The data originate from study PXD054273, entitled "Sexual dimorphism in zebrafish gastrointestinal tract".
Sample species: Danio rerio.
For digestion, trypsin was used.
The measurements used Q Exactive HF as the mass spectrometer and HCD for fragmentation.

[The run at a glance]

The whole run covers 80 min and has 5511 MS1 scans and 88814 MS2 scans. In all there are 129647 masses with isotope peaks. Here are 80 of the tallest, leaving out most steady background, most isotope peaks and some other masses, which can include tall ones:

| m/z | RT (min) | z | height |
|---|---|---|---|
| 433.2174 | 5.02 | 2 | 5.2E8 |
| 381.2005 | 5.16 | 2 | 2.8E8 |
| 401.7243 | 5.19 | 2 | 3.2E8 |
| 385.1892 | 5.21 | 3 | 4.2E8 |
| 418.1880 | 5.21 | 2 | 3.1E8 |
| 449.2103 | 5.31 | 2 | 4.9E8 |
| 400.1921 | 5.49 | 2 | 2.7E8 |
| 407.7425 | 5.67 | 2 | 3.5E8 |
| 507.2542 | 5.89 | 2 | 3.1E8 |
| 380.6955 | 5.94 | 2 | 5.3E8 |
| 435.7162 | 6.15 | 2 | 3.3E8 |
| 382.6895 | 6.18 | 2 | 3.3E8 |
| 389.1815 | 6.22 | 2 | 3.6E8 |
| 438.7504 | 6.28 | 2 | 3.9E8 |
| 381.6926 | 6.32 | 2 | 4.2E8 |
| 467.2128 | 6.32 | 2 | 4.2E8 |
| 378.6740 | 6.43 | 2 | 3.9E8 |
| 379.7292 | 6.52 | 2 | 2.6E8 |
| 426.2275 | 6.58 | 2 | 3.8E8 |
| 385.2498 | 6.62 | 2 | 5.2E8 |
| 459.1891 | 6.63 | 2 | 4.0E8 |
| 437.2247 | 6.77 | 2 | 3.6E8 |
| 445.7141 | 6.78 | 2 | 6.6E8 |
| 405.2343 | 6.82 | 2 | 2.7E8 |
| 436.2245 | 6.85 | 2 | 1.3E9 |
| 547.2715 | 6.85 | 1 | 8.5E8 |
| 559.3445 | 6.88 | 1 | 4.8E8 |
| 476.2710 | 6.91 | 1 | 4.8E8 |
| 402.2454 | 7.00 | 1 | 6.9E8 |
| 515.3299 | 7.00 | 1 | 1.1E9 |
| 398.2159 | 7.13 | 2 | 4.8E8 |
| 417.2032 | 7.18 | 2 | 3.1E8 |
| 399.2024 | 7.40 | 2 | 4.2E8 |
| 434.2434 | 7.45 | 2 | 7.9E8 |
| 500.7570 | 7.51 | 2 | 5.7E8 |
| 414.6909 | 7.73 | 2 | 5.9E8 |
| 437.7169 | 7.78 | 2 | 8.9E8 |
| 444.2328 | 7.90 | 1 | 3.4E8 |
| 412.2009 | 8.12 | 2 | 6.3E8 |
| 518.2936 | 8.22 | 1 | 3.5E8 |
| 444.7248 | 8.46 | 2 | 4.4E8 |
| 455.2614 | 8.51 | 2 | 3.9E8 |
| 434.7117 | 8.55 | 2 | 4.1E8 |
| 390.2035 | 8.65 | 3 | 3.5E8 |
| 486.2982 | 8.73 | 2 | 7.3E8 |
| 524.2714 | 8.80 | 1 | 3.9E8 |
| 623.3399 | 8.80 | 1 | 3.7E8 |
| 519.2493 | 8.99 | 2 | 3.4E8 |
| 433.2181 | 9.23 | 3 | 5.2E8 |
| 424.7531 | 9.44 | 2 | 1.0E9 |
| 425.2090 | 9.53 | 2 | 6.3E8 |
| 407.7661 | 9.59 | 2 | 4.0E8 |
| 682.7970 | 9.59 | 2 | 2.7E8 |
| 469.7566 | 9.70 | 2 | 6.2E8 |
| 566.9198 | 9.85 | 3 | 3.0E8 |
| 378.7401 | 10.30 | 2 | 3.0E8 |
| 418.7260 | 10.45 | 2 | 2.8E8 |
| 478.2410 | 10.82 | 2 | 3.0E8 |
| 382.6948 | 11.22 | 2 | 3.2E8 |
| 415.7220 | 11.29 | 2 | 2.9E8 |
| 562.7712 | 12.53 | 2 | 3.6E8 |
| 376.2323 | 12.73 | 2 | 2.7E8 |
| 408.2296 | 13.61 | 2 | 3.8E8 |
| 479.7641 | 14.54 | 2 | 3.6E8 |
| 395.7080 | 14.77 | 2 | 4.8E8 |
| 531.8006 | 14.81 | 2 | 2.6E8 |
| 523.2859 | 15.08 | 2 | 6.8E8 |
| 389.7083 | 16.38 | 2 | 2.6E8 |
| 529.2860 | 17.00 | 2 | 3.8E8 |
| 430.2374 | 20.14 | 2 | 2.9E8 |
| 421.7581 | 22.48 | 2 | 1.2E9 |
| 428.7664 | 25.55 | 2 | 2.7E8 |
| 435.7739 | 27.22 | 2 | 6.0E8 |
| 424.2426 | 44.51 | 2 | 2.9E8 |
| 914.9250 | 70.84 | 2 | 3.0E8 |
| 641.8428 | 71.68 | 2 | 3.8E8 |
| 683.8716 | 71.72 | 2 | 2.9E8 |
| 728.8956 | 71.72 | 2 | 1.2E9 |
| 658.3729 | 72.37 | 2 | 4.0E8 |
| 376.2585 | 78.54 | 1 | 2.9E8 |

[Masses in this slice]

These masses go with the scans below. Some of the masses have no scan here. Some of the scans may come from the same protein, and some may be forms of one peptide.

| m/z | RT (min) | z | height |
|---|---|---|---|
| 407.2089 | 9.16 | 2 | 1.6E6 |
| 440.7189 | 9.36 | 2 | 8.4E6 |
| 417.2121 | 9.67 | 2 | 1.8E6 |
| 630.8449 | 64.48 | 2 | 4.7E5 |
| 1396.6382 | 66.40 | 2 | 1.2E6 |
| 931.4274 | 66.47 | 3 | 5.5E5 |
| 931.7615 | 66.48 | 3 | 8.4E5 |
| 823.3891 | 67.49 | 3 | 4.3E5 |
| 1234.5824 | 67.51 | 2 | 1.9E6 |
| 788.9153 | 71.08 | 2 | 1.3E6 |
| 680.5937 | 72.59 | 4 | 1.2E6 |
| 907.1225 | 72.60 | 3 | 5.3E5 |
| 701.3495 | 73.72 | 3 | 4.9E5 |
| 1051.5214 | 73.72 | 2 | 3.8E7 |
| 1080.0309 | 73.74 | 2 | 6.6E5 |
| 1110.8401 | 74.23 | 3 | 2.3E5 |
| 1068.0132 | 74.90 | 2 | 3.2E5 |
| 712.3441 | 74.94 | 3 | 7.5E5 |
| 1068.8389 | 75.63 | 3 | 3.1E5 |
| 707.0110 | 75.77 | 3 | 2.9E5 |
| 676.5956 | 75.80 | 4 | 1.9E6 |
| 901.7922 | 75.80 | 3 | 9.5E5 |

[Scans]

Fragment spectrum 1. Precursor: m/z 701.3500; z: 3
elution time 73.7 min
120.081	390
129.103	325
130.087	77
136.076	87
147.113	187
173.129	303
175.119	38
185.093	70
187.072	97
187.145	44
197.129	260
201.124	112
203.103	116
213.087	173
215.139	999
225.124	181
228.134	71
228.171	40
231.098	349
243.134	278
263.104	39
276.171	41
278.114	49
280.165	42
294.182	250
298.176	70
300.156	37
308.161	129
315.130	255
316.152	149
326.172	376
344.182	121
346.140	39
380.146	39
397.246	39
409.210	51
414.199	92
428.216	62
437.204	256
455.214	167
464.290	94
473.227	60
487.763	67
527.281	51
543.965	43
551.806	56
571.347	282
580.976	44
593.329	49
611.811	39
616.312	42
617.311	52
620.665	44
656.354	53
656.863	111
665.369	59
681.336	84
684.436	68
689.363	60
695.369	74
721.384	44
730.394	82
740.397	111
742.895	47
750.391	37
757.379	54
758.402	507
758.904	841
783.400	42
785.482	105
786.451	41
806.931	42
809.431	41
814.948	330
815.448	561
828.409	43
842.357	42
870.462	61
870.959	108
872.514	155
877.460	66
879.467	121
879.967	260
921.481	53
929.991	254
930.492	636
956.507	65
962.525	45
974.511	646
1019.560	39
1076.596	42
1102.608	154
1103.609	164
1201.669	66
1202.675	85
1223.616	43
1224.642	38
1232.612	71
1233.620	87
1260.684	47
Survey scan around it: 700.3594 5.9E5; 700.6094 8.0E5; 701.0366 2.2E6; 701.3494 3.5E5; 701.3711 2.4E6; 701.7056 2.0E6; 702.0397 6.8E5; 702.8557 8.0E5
Assigned peaks:
- 147.113: y1
- 571.347: y5
- 684.436: y6
- 785.482: y7
- 872.514: y8
- 1019.560: y9
- 1076.596: y10
- 1260.684: y12
- 201.124: b2
- 316.152: b3
- 842.357: b7
- 129.103: y1-H2O
- 130.087: y1-NH3
- 228.171: y2-H2O
- 173.129: a2
- 120.081: imm. F
- 136.076: imm. Y
ID: SLDFTYDPSGFSTLPDLVK
Probability: 0.90
From: Lysosomal alpha-glucosidase isoform X1 (gaa2, A0A8M3AXU8)
Probable co-eluting peptide: ELTELGEQVKPHFEGIFK, charge 3, m/z 701.04; its peaks: b2 243.134, y2 294.182, b3 344.182, y4 464.290, b4 473.227, y5 593.329, y6 740.397, y7 877.460, y8 974.511, y9 1102.608, y10 1201.669, b11 1224.642

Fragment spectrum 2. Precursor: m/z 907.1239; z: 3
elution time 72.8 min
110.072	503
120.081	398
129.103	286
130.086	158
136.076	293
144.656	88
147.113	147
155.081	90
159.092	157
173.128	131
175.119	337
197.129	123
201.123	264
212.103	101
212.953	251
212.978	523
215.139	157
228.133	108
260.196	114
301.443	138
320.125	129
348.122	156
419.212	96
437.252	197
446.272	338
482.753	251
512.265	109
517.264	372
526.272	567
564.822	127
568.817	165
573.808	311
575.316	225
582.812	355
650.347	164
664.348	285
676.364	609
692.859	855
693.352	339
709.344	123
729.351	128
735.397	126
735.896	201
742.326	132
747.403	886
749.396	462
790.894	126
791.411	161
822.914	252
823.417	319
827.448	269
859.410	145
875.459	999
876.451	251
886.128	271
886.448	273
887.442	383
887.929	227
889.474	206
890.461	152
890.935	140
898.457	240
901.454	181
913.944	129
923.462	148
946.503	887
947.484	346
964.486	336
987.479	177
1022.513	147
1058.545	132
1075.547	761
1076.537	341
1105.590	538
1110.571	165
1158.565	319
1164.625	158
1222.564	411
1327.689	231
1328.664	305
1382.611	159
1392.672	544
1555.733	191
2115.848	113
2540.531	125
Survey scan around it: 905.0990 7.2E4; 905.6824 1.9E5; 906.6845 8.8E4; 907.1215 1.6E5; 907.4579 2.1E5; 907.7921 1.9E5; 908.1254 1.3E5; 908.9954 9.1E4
Assigned peaks:
- 175.119: y1
- 446.272: y4
- 575.316: y5
- 676.364: y6
- 747.403: y7
- 875.459: y8
- 946.503: y9
- 1075.547: y10
- 1222.564: y11
- 1392.672: y13
- 1555.733: y14
- 201.123: b2
- 437.252: b4
- 827.448: b7
- 964.486: b8
- 482.753: b8 2+
- 526.272: b9 2+
- 1164.625: b10
- 582.812: b10 2+
- 1327.689: b11
- 664.348: b11 2+
- 692.859: b12 2+
- 749.396: b13 2+
- 822.914: b14 2+
- 887.442: b15 2+
- 1022.513: b18 2+
- 947.484: b8-NH3
- 517.264: b9-H2O 2+
- 573.808: b10-H2O 2+
- 913.944: b16-H2O 2+
- 173.128: a2
- 901.454: p-NH3 3+
- 228.133: internal NI
- 348.122: internal M(+15.99)EA
- 110.072: imm. H
- 136.076: imm. Y
- 823.417: b14 2+ isotope
ID: ISVHYNIHSLYGLM(+15.99)EAQATESALR
Probability: 0.99
From: Lysosomal alpha-glucosidase isoform X1 (gaa2, A0A8M3AXU8)

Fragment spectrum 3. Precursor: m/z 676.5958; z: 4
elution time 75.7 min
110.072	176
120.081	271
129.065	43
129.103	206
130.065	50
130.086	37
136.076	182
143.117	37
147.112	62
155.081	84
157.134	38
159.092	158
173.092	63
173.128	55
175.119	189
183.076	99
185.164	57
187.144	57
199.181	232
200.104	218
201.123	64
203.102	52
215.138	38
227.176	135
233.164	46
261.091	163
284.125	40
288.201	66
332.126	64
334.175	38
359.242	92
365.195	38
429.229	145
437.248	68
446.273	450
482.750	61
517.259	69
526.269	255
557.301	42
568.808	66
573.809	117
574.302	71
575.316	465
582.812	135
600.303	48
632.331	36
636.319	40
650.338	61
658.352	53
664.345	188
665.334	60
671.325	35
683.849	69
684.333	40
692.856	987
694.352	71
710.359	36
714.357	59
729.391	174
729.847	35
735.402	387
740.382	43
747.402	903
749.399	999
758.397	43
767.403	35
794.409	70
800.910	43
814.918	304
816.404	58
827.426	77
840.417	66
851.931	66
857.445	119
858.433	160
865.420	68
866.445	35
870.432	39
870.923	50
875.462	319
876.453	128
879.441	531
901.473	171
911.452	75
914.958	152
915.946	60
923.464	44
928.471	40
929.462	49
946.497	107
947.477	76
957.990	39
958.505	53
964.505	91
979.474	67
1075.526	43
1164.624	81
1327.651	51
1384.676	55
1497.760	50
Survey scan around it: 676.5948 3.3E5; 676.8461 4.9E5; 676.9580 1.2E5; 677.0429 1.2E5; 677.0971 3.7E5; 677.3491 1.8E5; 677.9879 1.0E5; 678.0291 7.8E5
Compared with scan 2, this peptide measures about 16.00 Da lighter. Shared peaks include scan 2's b13 2+, y1, y4, y5, y7, y8, y9 and y10. Moved by the same mass, divided by the ion's charge: that scan's b14 2+ to 814.918, b15 2+ to 879.441.
Assigned peaks:
- 175.119: y1
- 288.201: y2
- 359.242: y3
- 446.273: y4
- 575.316: y5
- 747.402: y7
- 875.462: y8
- 946.497: y9
- 1075.526: y10
- 870.432: y16 2+
- 201.123: b2
- 437.248: b4
- 714.357: b6
- 964.505: b8
- 482.750: b8 2+
- 526.269: b9 2+
- 1164.624: b10
- 582.812: b10 2+
- 664.345: b11 2+
- 692.856: b12 2+
- 749.399: b13 2+
- 814.918: b14 2+
- 879.441: b15 2+
- 914.958: b16 2+
- 710.359: b19 3+
- 557.301: y5-H2O
- 658.352: y6-H2O
- 729.391: y7-H2O
- 365.195: y7-H2O 2+
- 857.445: y8-H2O
- 858.433: y8-NH3
- 429.229: y8-H2O 2+
- 928.471: y9-H2O
- 929.462: y9-NH3
- 947.477: b8-NH3
- 517.259: b9-H2O 2+
- 573.809: b10-H2O 2+
- 574.302: b10-NH3 2+
- 683.849: b12-H2O 2+
- 684.333: b12-NH3 2+
- 740.382: b13-H2O 2+
- 870.923: b15-NH3 2+
- 173.128: a2
- 155.081: internal AT-H2O
- 173.092: internal AT
- 200.104: internal AQ
- 261.091: internal ME
- 332.126: internal MEA
- 334.175: internal LYG
- 110.072: imm. H
- 136.076: imm. Y
ID: ISVHYNIHSLYGLMEAQATESALR
Probability: 0.99
From: Lysosomal alpha-glucosidase isoform X1 (gaa2, A0A8M3AXU8)

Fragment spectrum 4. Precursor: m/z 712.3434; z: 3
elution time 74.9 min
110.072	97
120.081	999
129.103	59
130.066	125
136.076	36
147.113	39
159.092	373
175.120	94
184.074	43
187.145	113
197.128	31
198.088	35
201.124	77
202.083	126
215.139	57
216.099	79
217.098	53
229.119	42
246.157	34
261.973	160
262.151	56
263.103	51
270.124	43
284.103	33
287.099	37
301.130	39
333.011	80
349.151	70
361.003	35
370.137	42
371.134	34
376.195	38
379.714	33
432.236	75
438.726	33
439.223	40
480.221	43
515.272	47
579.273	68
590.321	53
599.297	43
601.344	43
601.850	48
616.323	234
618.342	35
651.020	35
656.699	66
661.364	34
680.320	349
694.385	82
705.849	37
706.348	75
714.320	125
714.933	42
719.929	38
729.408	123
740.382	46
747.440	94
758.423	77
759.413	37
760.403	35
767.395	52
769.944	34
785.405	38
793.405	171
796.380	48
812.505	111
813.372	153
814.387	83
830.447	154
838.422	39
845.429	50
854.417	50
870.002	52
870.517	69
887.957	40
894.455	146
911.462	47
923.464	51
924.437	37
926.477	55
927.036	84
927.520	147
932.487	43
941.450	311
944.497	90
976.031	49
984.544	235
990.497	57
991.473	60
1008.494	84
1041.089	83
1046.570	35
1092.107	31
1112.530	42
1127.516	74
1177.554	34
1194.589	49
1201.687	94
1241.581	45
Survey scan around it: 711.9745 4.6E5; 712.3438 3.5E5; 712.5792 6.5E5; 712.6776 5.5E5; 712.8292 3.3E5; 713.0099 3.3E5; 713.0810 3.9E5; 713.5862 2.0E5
Assigned peaks:
- 175.120: y1
- 246.157: y2
- 432.236: y3
- 579.273: y4
- 680.320: y5
- 793.405: y6
- 894.455: y7
- 1008.494: y8
- 1194.589: y9
- 202.083: b2
- 349.151: b3
- 599.297: b5
- 714.320: b6
- 941.450: b8
- 1241.581: b10
- 515.272: y4-CH4SO
- 616.323: y5-CH4SO
- 729.408: y6-CH4SO
- 438.726: y7-H2O 2+
- 439.223: y7-NH3 2+
- 944.497: y8-CH4SO
- 990.497: y8-H2O
- 991.473: y8-NH3
- 1177.554: y9-NH3
- 184.074: b2-H2O
- 706.348: p-H2O 3+
- 187.145: internal TL-CO
- 197.128: internal TL-H2O
- 198.088: internal NT-H2O
- 215.139: internal TL
- 216.099: internal NT
- 301.130: internal WN
- 480.221: internal HDVQ
- 110.072: imm. H
- 120.081: imm. F
- 159.092: imm. W
ID: SNFLHDVQWNTLTM(+15.99)WAR
Probability: 0.99
From: Lysosomal alpha-glucosidase isoform X1 (gaa2, A0A8M3AXU8)

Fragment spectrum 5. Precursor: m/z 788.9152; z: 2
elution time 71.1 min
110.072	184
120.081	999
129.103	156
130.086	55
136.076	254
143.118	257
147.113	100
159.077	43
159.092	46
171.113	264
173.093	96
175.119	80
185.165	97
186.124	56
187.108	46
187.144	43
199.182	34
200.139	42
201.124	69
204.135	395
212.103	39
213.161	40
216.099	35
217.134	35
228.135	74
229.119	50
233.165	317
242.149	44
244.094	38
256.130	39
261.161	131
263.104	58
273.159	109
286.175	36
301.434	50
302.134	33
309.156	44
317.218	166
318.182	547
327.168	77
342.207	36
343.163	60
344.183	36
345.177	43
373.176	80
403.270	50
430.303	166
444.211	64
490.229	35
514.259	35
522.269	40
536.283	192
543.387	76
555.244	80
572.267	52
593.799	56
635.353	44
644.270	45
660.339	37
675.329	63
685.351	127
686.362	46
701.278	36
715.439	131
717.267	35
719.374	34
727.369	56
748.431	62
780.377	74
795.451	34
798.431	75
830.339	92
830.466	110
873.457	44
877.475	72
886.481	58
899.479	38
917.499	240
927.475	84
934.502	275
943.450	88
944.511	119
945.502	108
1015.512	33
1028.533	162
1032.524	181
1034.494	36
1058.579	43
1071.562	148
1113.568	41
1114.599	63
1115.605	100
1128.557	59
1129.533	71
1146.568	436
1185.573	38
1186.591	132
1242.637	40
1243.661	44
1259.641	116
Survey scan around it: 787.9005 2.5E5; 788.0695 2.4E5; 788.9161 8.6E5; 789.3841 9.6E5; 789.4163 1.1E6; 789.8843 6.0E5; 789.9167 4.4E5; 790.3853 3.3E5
Assigned peaks:
- 147.113: y1
- 204.135: y2
- 317.218: y3
- 430.303: y4
- 543.387: y5
- 715.439: y7
- 830.466: y8
- 917.499: y9
- 1032.524: y10
- 1146.568: y11
- 1259.641: y12
- 171.113: b2
- 318.182: b3
- 660.339: b6
- 129.103: y1-H2O
- 130.086: y1-NH3
- 186.124: y2-H2O
- 187.108: y2-NH3
- 899.479: y9-H2O
- 1015.512: y10-NH3
- 1128.557: y11-H2O
- 1242.637: y12-NH3
- 1129.533: b11-H2O
- 143.118: a2
- 200.139: internal IN-CO
- 201.124: internal DI-CO
- 228.135: internal IN
- 229.119: internal DI
- 233.165: internal IF-CO
- 261.161: internal IF
- 343.163: internal IND
- 490.229: internal FIND
- 120.081: imm. F
ID: GIFINDSN(+0.98)GDILIGK
Probability: 0.99
From: Lysosomal alpha-glucosidase isoform X1 (gaa2, A0A8M3AXU8)

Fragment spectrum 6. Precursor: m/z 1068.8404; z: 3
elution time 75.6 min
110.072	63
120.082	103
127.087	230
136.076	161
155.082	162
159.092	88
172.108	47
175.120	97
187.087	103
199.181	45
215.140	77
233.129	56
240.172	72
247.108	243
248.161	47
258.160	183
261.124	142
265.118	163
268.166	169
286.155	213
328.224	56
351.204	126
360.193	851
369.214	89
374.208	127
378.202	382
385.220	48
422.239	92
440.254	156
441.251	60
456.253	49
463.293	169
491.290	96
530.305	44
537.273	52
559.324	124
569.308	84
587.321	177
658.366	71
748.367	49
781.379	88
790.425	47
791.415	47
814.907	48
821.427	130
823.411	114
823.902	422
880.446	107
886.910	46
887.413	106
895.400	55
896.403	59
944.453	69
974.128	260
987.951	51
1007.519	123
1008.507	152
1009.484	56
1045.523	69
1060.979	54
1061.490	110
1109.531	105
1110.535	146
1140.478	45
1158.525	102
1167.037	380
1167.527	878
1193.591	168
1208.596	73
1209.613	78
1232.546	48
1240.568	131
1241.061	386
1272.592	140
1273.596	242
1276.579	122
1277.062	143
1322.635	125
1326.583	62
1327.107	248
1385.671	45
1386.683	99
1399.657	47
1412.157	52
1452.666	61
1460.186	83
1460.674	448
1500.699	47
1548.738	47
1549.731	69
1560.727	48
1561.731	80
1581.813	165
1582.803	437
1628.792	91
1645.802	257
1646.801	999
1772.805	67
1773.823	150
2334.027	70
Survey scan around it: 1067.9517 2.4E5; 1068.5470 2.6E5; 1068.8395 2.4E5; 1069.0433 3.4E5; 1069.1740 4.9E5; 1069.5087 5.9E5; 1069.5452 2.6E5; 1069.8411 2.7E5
Assigned peaks:
- 175.120: y1
- 530.305: y4
- 658.366: y5
- 821.427: y6
- 1007.519: y7
- 1193.591: y8
- 1322.635: y9
- 1560.727: y11
- 1772.805: y13
- 886.910: y13 2+
- 1060.979: y16 2+
- 1167.037: y18 2+
- 1240.568: y19 2+
- 1326.583: y21 2+
- 1460.186: y24 2+
- 286.155: b2
- 1158.525: y18-NH3 2+
- 258.160: a2
- 110.072: imm. H
- 120.082: imm. F
- 136.076: imm. Y
- 159.092: imm. W
- 1061.490: y16 2+ isotope
- 1561.731: y11 isotope
ID: VWPGLTAFPDFSNPDTHEWWYQNLQR
Probability: 0.99
From: Lysosomal alpha-glucosidase isoform X1 (gaa2, A0A8M3AXU8)
Probable co-eluting peptide: YTLLPYLYTLM(+15.99)YEAHTK, charge 2, m/z 1068.54; its peaks: y2 248.161, b2 265.118, b3 378.202, y3 385.220, b4 491.290, y6 748.367, y7 895.400, y9 1109.531, y10 1272.592, y12 1548.738, y13 1645.802

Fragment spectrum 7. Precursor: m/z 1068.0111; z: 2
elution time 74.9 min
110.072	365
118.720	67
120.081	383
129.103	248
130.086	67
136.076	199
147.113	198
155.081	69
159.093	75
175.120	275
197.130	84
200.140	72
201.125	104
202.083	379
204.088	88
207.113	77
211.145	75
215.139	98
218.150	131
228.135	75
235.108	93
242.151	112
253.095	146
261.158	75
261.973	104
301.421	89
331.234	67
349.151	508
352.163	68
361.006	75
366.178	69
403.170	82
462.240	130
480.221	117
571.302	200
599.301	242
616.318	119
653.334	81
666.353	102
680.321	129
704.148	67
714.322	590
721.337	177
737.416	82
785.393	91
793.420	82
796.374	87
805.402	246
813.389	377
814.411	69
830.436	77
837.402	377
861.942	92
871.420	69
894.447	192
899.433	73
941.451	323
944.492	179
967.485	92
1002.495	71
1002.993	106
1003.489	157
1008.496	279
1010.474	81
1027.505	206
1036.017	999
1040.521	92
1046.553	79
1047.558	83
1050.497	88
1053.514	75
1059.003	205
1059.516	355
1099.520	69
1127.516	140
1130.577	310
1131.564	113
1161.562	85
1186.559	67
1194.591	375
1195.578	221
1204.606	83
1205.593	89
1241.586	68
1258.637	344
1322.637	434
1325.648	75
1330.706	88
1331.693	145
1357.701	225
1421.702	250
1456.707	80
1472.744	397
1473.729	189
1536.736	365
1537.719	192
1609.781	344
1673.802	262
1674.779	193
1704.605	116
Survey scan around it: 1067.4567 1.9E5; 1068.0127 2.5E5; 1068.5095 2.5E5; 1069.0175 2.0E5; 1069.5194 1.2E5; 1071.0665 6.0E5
Same neutral mass as scan 4, in a different charge state and at about the same time. The peaks in common include that scan's b6, b8, b10, y1, y5, y7, y8 and y9.
Assigned peaks:
- 175.120: y1
- 680.321: y5
- 894.447: y7
- 1008.496: y8
- 1194.591: y9
- 1322.637: y10
- 1421.702: y11
- 1536.736: y12
- 1673.802: y13
- 837.402: y13 2+
- 967.485: y15 2+
- 202.083: b2
- 349.151: b3
- 462.240: b4
- 599.301: b5
- 714.322: b6
- 813.389: b7
- 941.451: b8
- 1127.516: b9
- 1241.586: b10
- 616.318: y5-CH4SO
- 1130.577: y9-CH4SO
- 1258.637: y10-CH4SO
- 1357.701: y11-CH4SO
- 1472.744: y12-CH4SO
- 805.402: y13-CH4SO 2+
- 796.374: b7-NH3
- 571.302: a5
- 785.393: a7
- 1036.017: p-CH4SO 2+
- 1059.003: p-H2O 2+
- 1059.516: p-NH3 2+
- 197.130: internal TL-H2O
- 200.140: internal VQ-CO
- 215.139: internal TL
- 228.135: internal VQ
- 253.095: internal HD
- 352.163: internal HDV
- 366.178: internal LHD
- 480.221: internal HDVQ
- 110.072: imm. H
- 120.081: imm. F
- 159.093: imm. W
ID: SNFLHDVQWNTLTM(+15.99)WAR
Probability: 0.99
From: Lysosomal alpha-glucosidase isoform X1 (gaa2, A0A8M3AXU8)

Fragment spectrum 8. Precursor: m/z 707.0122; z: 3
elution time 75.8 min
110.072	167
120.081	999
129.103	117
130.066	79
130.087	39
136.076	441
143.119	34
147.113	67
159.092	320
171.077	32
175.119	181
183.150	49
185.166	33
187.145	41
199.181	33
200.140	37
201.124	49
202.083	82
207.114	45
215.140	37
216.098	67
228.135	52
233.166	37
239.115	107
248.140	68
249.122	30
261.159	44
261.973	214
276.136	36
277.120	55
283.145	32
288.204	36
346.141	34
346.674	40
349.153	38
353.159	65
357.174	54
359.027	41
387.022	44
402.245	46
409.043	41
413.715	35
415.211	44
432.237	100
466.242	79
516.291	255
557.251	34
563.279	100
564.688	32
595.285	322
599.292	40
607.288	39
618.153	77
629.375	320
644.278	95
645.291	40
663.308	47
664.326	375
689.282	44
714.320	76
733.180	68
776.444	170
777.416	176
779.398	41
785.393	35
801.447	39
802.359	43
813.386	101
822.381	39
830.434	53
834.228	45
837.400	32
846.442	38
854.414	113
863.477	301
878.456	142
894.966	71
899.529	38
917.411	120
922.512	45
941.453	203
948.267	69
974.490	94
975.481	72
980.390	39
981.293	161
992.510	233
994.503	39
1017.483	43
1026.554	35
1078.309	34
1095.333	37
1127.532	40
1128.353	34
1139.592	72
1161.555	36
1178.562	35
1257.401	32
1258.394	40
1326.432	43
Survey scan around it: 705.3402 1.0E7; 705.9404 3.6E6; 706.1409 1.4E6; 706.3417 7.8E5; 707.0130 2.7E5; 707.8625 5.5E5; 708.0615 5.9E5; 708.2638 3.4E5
Relative to scan 7, this peptide measures about 15.99 Da lighter. Shared peaks include that scan's b2, b3, b5, b6, b7, b8, b9 and y1. Shifted by that mass: that scan's y5 to 664.326, y7 to 878.456, y8 to 992.510.
Assigned peaks:
- 175.119: y1
- 432.237: y3
- 563.279: y4
- 664.326: y5
- 777.416: y6
- 878.456: y7
- 992.510: y8
- 202.083: b2
- 349.153: b3
- 599.292: b5
- 714.320: b6
- 813.386: b7
- 941.453: b8
- 1127.532: b9
- 415.211: y3-NH3
- 974.490: y8-H2O
- 975.481: y8-NH3
- 1161.555: y9-NH3
- 663.308: b11-NH3 2+
- 785.393: a7
- 110.072: imm. H
- 120.081: imm. F
- 159.092: imm. W
ID: SNFLHDVQWNTLTMWAR
Probability: 0.99
From: Lysosomal alpha-glucosidase isoform X1 (gaa2, A0A8M3AXU8)

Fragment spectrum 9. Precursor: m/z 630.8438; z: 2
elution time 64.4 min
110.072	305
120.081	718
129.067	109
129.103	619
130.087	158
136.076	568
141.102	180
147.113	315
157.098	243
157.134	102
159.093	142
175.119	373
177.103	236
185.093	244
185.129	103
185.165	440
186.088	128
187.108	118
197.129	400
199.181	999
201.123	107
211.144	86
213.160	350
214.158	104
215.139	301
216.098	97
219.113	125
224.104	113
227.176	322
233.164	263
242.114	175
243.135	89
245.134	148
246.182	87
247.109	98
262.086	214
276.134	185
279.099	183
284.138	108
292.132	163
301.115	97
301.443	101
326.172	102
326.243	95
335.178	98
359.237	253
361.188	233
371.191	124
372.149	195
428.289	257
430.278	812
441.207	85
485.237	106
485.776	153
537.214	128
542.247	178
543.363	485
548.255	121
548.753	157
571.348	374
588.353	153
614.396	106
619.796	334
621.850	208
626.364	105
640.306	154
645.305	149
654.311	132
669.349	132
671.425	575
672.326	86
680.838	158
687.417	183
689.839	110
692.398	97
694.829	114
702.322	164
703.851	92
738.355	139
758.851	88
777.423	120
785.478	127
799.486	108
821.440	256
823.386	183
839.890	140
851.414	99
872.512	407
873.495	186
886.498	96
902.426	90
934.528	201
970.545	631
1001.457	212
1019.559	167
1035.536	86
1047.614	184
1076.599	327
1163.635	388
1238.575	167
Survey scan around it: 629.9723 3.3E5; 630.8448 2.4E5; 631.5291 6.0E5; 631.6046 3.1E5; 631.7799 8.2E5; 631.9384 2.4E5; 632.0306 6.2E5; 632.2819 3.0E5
Compared with scan 1, the neutral mass is about 841.36 Da lighter. Shared peaks include that scan's y1, y5, y7, y8 and y10.
Assigned peaks:
- 147.113: y1
- 246.182: y2
- 571.348: y5
- 785.478: y7
- 872.512: y8
- 1076.599: y10
- 1163.635: y11
- 185.093: b2
- 242.114: b3
- 902.426: b9
- 129.103: y1-H2O
- 130.087: y1-NH3
- 224.104: b3-H2O
- 157.098: a2
- 120.081: imm. F
ID: PSGFSTLPDLVK
Probability: 0.99
From: Lysosomal alpha-glucosidase isoform X1 (gaa2, A0A8M3AXU8)

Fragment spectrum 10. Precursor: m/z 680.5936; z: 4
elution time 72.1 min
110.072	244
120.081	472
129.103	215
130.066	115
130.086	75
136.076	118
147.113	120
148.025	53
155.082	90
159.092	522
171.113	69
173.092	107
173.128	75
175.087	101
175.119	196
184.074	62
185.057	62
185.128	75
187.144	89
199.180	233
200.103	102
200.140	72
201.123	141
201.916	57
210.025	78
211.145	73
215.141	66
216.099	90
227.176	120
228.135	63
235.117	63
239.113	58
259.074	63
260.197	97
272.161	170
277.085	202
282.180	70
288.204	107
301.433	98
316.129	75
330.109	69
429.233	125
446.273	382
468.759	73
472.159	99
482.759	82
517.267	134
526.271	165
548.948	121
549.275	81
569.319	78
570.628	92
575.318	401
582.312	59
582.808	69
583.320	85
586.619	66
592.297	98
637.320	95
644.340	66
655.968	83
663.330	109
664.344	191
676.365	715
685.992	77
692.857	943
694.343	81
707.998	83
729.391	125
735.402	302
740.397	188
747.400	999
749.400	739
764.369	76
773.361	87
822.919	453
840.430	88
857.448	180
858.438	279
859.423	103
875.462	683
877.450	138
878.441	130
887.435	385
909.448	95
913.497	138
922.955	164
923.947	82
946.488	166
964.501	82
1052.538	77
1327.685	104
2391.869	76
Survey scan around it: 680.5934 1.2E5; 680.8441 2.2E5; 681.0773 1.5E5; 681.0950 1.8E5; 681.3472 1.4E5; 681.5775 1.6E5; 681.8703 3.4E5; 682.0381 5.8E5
The same neutral mass as scan 2, in a different charge state. Recurring here: that scan's b15 2+, y1, y4, y5, y6, y7, y8 and y9.
Assigned peaks:
- 175.119: y1
- 288.204: y2
- 446.273: y4
- 575.318: y5
- 676.365: y6
- 747.400: y7
- 875.462: y8
- 946.488: y9
- 878.441: y16 2+
- 840.430: y22 3+
- 201.123: b2
- 964.501: b8
- 482.759: b8 2+
- 526.271: b9 2+
- 582.808: b10 2+
- 1327.685: b11
- 664.344: b11 2+
- 692.857: b12 2+
- 749.400: b13 2+
- 822.919: b14 2+
- 548.948: b14 3+
- 887.435: b15 2+
- 922.955: b16 2+
- 729.391: y7-H2O
- 857.448: y8-H2O
- 858.438: y8-NH3
- 429.233: y8-H2O 2+
- 282.180: b3-H2O
- 582.312: b5-H2O
- 517.267: b9-H2O 2+
- 740.397: b13-H2O 2+
- 173.128: a2
- 155.082: internal AT-H2O
- 171.113: internal GL
- 173.092: internal AT
- 185.128: internal AL
- 200.103: internal AQ
- 200.140: internal NI-CO
- 228.135: internal NI
- 259.074: internal M(+15.99)E-H2O
- 272.161: internal SAL
- 277.085: internal M(+15.99)E
- 110.072: imm. H
- 136.076: imm. Y
ID: ISVHYNIHSLYGLM(+15.99)EAQATESALR
Probability: 0.99
From: Lysosomal alpha-glucosidase isoform X1 (gaa2, A0A8M3AXU8)

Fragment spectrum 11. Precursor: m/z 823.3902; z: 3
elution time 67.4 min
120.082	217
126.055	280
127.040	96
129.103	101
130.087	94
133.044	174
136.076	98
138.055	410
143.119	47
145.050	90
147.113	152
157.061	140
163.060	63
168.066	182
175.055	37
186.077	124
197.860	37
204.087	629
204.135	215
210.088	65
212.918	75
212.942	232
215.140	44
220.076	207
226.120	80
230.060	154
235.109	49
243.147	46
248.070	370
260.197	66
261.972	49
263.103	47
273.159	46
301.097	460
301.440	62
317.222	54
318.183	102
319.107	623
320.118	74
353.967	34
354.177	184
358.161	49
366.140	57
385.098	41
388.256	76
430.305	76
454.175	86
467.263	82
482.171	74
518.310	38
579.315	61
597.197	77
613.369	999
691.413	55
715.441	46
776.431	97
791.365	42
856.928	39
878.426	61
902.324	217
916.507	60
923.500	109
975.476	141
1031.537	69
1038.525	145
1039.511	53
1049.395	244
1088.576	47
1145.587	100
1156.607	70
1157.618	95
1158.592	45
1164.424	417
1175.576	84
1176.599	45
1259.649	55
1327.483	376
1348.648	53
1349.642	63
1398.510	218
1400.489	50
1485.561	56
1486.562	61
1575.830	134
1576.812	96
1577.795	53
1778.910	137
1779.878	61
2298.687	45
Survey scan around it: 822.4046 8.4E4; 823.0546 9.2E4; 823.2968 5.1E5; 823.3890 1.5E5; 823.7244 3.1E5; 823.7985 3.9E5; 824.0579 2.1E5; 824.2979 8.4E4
Assigned peaks:
- 147.113: y1
- 204.135: y2
- 317.222: y3
- 430.305: y4
- 715.441: y7
- 916.507: y9
- 1031.537: y10
- 1145.587: y11
- 318.183: b3
- 1259.649: b12
- 129.103: y1-H2O
- 130.087: y1-NH3
- 143.119: a2
- 138.055: oxonium HexNAc fragment
- 168.066: oxonium HexNAc-2H2O
- 186.077: oxonium HexNAc-H2O
- 204.087: oxonium HexNAc
- 366.140: oxonium HexHexNAc
- 1575.830: Y0
- 1778.910: Y1
- 120.082: imm. F
ID: GIFIN(+892.32)DSNGDILIGK
Probability: 0.90
From: Lysosomal alpha-glucosidase isoform X1 (gaa2, A0A8M3AXU8)

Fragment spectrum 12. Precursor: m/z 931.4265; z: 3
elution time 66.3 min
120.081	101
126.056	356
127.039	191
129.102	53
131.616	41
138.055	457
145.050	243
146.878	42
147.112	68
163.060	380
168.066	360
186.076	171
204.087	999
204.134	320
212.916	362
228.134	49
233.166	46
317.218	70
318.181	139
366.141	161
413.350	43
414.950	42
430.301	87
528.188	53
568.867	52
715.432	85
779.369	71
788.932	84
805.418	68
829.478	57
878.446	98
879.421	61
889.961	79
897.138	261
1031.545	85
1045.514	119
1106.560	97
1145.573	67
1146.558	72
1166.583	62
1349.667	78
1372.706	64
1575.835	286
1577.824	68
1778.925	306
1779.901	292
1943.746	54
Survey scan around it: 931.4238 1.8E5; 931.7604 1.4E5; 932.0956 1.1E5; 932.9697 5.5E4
Assigned peaks:
- 147.112: y1
- 204.134: y2
- 317.218: y3
- 430.301: y4
- 715.432: y7
- 829.478: y8
- 1031.545: y10
- 1145.573: y11
- 318.181: b3
- 1146.558: b11
- 1372.706: b13
- 129.102: y1-H2O
- 138.055: oxonium HexNAc fragment
- 168.066: oxonium HexNAc-2H2O
- 186.076: oxonium HexNAc-H2O
- 204.087: oxonium HexNAc
- 366.141: oxonium HexHexNAc
- 528.188: oxonium Hex2HexNAc
- 889.961: Y1 2+
- 1575.835: Y0
- 1778.925: Y1
- 228.134: internal IN
- 120.081: imm. F
ID: GIFIN(+1216.42)DSNGDILIGK
Probability: 0.90
From: Lysosomal alpha-glucosidase isoform X1 (gaa2, A0A8M3AXU8)

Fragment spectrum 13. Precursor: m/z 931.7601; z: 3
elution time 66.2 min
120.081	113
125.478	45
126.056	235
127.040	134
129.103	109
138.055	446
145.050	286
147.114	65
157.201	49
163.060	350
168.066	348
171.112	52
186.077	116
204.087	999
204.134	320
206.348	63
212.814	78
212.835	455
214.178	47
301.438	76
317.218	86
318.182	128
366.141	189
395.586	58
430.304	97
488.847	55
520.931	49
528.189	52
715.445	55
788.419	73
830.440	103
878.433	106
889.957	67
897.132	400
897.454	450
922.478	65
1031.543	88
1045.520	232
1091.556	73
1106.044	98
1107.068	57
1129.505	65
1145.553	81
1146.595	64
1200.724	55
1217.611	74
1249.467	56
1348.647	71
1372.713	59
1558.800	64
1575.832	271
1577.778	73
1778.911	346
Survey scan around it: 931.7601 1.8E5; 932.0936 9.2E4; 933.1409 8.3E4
Assigned peaks:
- 147.114: y1
- 204.134: y2
- 317.218: y3
- 430.304: y4
- 715.445: y7
- 1031.543: y10
- 171.112: b2
- 318.182: b3
- 1372.713: b13
- 129.103: y1-H2O
- 1129.505: b11-NH3
- 138.055: oxonium HexNAc fragment
- 168.066: oxonium HexNAc-2H2O
- 186.077: oxonium HexNAc-H2O
- 204.087: oxonium HexNAc
- 366.141: oxonium HexHexNAc
- 528.189: oxonium Hex2HexNAc
- 788.419: Y0 2+
- 889.957: Y1 2+
- 1575.832: Y0
- 1778.911: Y1
- 120.081: imm. F
ID: GIFIN(+1216.42)DSNGDILIGK via the M+1 peak
Probability: 0.90
From: Lysosomal alpha-glucosidase isoform X1 (gaa2, A0A8M3AXU8)

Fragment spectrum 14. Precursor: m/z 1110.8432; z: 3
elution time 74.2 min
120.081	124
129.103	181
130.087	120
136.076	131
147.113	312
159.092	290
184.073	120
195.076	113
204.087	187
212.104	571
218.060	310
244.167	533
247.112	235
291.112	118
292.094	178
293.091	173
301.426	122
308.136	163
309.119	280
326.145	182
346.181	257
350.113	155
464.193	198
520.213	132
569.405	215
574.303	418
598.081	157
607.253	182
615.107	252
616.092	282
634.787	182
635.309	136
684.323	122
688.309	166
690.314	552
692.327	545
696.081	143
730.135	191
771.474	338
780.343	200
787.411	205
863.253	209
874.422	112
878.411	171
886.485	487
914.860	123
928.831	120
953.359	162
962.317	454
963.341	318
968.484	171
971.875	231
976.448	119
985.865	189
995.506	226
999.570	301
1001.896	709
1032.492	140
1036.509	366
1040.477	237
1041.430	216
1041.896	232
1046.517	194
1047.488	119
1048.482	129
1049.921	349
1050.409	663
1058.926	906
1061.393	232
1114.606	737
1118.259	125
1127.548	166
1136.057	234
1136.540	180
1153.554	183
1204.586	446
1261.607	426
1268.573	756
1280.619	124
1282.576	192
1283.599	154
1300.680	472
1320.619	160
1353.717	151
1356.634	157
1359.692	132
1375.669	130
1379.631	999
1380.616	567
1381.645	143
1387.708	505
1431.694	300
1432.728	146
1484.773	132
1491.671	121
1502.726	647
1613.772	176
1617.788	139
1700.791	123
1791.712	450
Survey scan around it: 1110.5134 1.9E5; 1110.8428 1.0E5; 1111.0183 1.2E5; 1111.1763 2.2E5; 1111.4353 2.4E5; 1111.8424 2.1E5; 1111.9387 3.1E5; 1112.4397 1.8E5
Assigned peaks:
- 147.113: y1
- 692.327: y6
- 878.411: y7
- 1282.576: y11
- 1379.631: y12
- 690.314: y12 2+
- 780.343: b6
- 464.193: b7 2+
- 1153.554: b9
- 1268.573: b10
- 634.787: b10 2+
- 976.448: b17 2+
- 129.103: y1-H2O
- 130.087: y1-NH3
- 688.309: internal PPGSYW
- 120.081: imm. F
- 136.076: imm. Y
- 159.092: imm. W
ID: HDQHYVM(+15.99)ILDPGISNSQPPGSYWPFDEGK
Probability: 0.90
From: Lysosomal alpha-glucosidase isoform X1 (gaa2, A0A8M3AXU8)

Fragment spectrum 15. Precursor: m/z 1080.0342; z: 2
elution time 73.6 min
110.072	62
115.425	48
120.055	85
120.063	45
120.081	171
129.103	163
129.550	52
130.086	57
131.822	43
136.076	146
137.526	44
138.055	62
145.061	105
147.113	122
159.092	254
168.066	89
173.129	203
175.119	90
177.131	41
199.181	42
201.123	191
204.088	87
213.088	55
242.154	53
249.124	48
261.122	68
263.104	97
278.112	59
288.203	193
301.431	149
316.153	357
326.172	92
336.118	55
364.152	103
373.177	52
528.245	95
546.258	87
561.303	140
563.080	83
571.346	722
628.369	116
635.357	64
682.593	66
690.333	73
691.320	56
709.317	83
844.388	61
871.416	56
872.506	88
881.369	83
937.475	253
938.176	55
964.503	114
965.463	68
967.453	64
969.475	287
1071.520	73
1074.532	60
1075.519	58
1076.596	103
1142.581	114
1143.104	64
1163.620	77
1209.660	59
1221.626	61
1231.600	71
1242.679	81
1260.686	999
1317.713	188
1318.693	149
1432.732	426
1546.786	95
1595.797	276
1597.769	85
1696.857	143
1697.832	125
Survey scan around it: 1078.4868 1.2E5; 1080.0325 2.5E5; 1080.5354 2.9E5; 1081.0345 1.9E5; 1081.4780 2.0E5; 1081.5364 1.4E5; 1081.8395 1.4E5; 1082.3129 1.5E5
Relative to scan 1, the neutral mass is about 57.03 Da heavier. Shared peaks include that scan's b2, b3, y1, y5, y8, y10 and y12.
Assigned peaks:
- 147.113: y1
- 571.346: y5
- 872.506: y8
- 1076.596: y10
- 1163.620: y11
- 1260.686: y12
- 1432.732: y13
- 1595.797: y14
- 1696.857: y15
- 201.123: b2
- 316.153: b3
- 129.103: y1-H2O
- 130.086: y1-NH3
- 1242.679: y12-H2O
- 546.258: b5-H2O
- 709.317: b6-H2O
- 881.369: b7-H2O
- 173.129: a2
- 1071.520: p-NH3 2+
- 145.061: internal SG
- 213.088: internal PD
- 249.124: internal FT
- 263.104: internal DF
- 326.172: internal LPD
- 336.118: internal YD(+57.02)
- 364.152: internal DFT
- 120.081: imm. F
- 136.076: imm. Y
ID: SLDFTYD(+57.02)PSGFSTLPDLVK
Probability: 0.75
Next best: something else 0.25
From: Lysosomal alpha-glucosidase isoform X1 (gaa2, A0A8M3AXU8), if the peptide is right

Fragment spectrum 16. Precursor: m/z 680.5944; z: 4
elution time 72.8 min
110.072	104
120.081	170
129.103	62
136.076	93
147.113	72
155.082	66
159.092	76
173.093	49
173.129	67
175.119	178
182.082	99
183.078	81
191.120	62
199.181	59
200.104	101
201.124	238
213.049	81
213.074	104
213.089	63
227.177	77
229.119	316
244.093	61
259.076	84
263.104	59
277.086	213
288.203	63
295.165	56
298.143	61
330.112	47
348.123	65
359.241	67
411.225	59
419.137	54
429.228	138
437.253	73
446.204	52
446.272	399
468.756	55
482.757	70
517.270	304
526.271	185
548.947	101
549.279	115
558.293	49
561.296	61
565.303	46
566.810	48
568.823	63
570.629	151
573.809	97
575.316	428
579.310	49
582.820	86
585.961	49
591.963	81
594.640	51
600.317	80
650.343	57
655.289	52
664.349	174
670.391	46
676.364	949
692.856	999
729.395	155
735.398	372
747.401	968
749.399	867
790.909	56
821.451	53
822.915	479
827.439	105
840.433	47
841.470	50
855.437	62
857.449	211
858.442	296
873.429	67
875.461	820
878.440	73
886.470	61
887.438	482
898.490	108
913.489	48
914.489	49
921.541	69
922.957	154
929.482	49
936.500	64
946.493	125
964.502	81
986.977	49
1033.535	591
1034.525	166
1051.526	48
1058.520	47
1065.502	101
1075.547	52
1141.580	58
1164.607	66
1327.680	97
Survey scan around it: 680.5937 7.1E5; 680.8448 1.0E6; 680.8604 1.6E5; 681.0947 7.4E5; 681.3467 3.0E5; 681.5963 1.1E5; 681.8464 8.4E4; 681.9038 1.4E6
Same neutral mass as scan 2, in a different charge state and at about the same time. Shared peaks include that scan's y1, y4, y5, y6, y7, y8, y9 and y10.
Assigned peaks:
- 175.119: y1
- 288.203: y2
- 359.241: y3
- 446.272: y4
- 575.316: y5
- 676.364: y6
- 747.401: y7
- 875.461: y8
- 946.493: y9
- 1075.547: y10
- 878.440: y16 2+
- 201.124: b2
- 437.253: b4
- 600.317: b5
- 827.439: b7
- 964.502: b8
- 482.757: b8 2+
- 1051.526: b9
- 526.271: b9 2+
- 1164.607: b10
- 582.820: b10 2+
- 1327.680: b11
- 664.349: b11 2+
- 692.856: b12 2+
- 749.399: b13 2+
- 822.915: b14 2+
- 548.947: b14 3+
- 887.438: b15 2+
- 591.963: b15 3+
- 922.957: b16 2+
- 986.977: b17 2+
- 558.293: y5-NH3
- 729.395: y7-H2O
- 857.449: y8-H2O
- 858.442: y8-NH3
- 429.228: y8-H2O 2+
- 929.482: y9-NH3
- 1058.520: y10-NH3
- 1033.535: b9-H2O
- 517.270: b9-H2O 2+
- 573.809: b10-H2O 2+
- 173.129: a2
- 155.082: internal AT-H2O
- 173.093: internal AT
- 200.104: internal AQ
- 259.076: internal M(+15.99)E-H2O
- 277.086: internal M(+15.99)E
- 330.112: internal M(+15.99)EA-H2O
- 348.123: internal M(+15.99)EA
- 110.072: imm. H
- 136.076: imm. Y
- 549.279: b14 3+ isotope
ID: ISVHYNIHSLYGLM(+15.99)EAQATESALR
Probability: 0.99
From: Lysosomal alpha-glucosidase isoform X1 (gaa2, A0A8M3AXU8)

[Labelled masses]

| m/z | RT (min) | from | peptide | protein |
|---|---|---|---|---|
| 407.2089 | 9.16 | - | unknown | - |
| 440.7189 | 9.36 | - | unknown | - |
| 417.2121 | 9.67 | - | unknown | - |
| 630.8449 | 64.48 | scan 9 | PSGFSTLPDLVK | gaa2 |
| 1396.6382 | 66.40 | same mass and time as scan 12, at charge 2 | GIFIN(+1216.42)DSNGDILIGK | gaa2 |
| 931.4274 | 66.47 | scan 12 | GIFIN(+1216.42)DSNGDILIGK | gaa2 |
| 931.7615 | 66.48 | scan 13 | GIFIN(+1216.42)DSNGDILIGK via the M+1 peak | gaa2 |
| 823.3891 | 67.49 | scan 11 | GIFIN(+892.32)DSNGDILIGK | gaa2 |
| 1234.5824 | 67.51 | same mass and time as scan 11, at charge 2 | GIFIN(+892.32)DSNGDILIGK | gaa2 |
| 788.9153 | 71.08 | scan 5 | GIFINDSN(+0.98)GDILIGK | gaa2 |
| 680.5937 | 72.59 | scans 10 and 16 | ISVHYNIHSLYGLM(+15.99)EAQATESALR | gaa2 |
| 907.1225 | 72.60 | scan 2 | ISVHYNIHSLYGLM(+15.99)EAQATESALR | gaa2 |
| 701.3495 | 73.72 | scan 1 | SLDFTYDPSGFSTLPDLVK | gaa2 |
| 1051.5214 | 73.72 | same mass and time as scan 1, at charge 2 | SLDFTYDPSGFSTLPDLVK | gaa2 |
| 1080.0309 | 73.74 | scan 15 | SLDFTYD(+57.02)PSGFSTLPDLVK (uncertain) | gaa2, if the peptide is right |
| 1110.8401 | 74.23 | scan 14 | HDQHYVM(+15.99)ILDPGISNSQPPGSYWPFDEGK | gaa2 |
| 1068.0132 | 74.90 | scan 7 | SNFLHDVQWNTLTM(+15.99)WAR | gaa2 |
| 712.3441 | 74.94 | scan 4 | SNFLHDVQWNTLTM(+15.99)WAR | gaa2 |
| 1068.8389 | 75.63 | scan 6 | VWPGLTAFPDFSNPDTHEWWYQNLQR | gaa2 |
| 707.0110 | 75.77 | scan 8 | SNFLHDVQWNTLTMWAR | gaa2 |
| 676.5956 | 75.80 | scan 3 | ISVHYNIHSLYGLMEAQATESALR | gaa2 |
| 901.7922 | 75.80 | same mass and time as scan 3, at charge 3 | ISVHYNIHSLYGLMEAQATESALR | gaa2 |

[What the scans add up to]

- Scans 1, 2, 3, 4, 5, 6, 7, 8, 9, 10, 11, 12, 13, 14 and 16: 7 peptides of Lysosomal alpha-glucosidase isoform X1 (gaa2, A0A8M3AXU8). These scans cover residues 297-313, 443-461, 466-494, 497-537 and 597-620 of its 966 residues. Scan 15 may belong here too.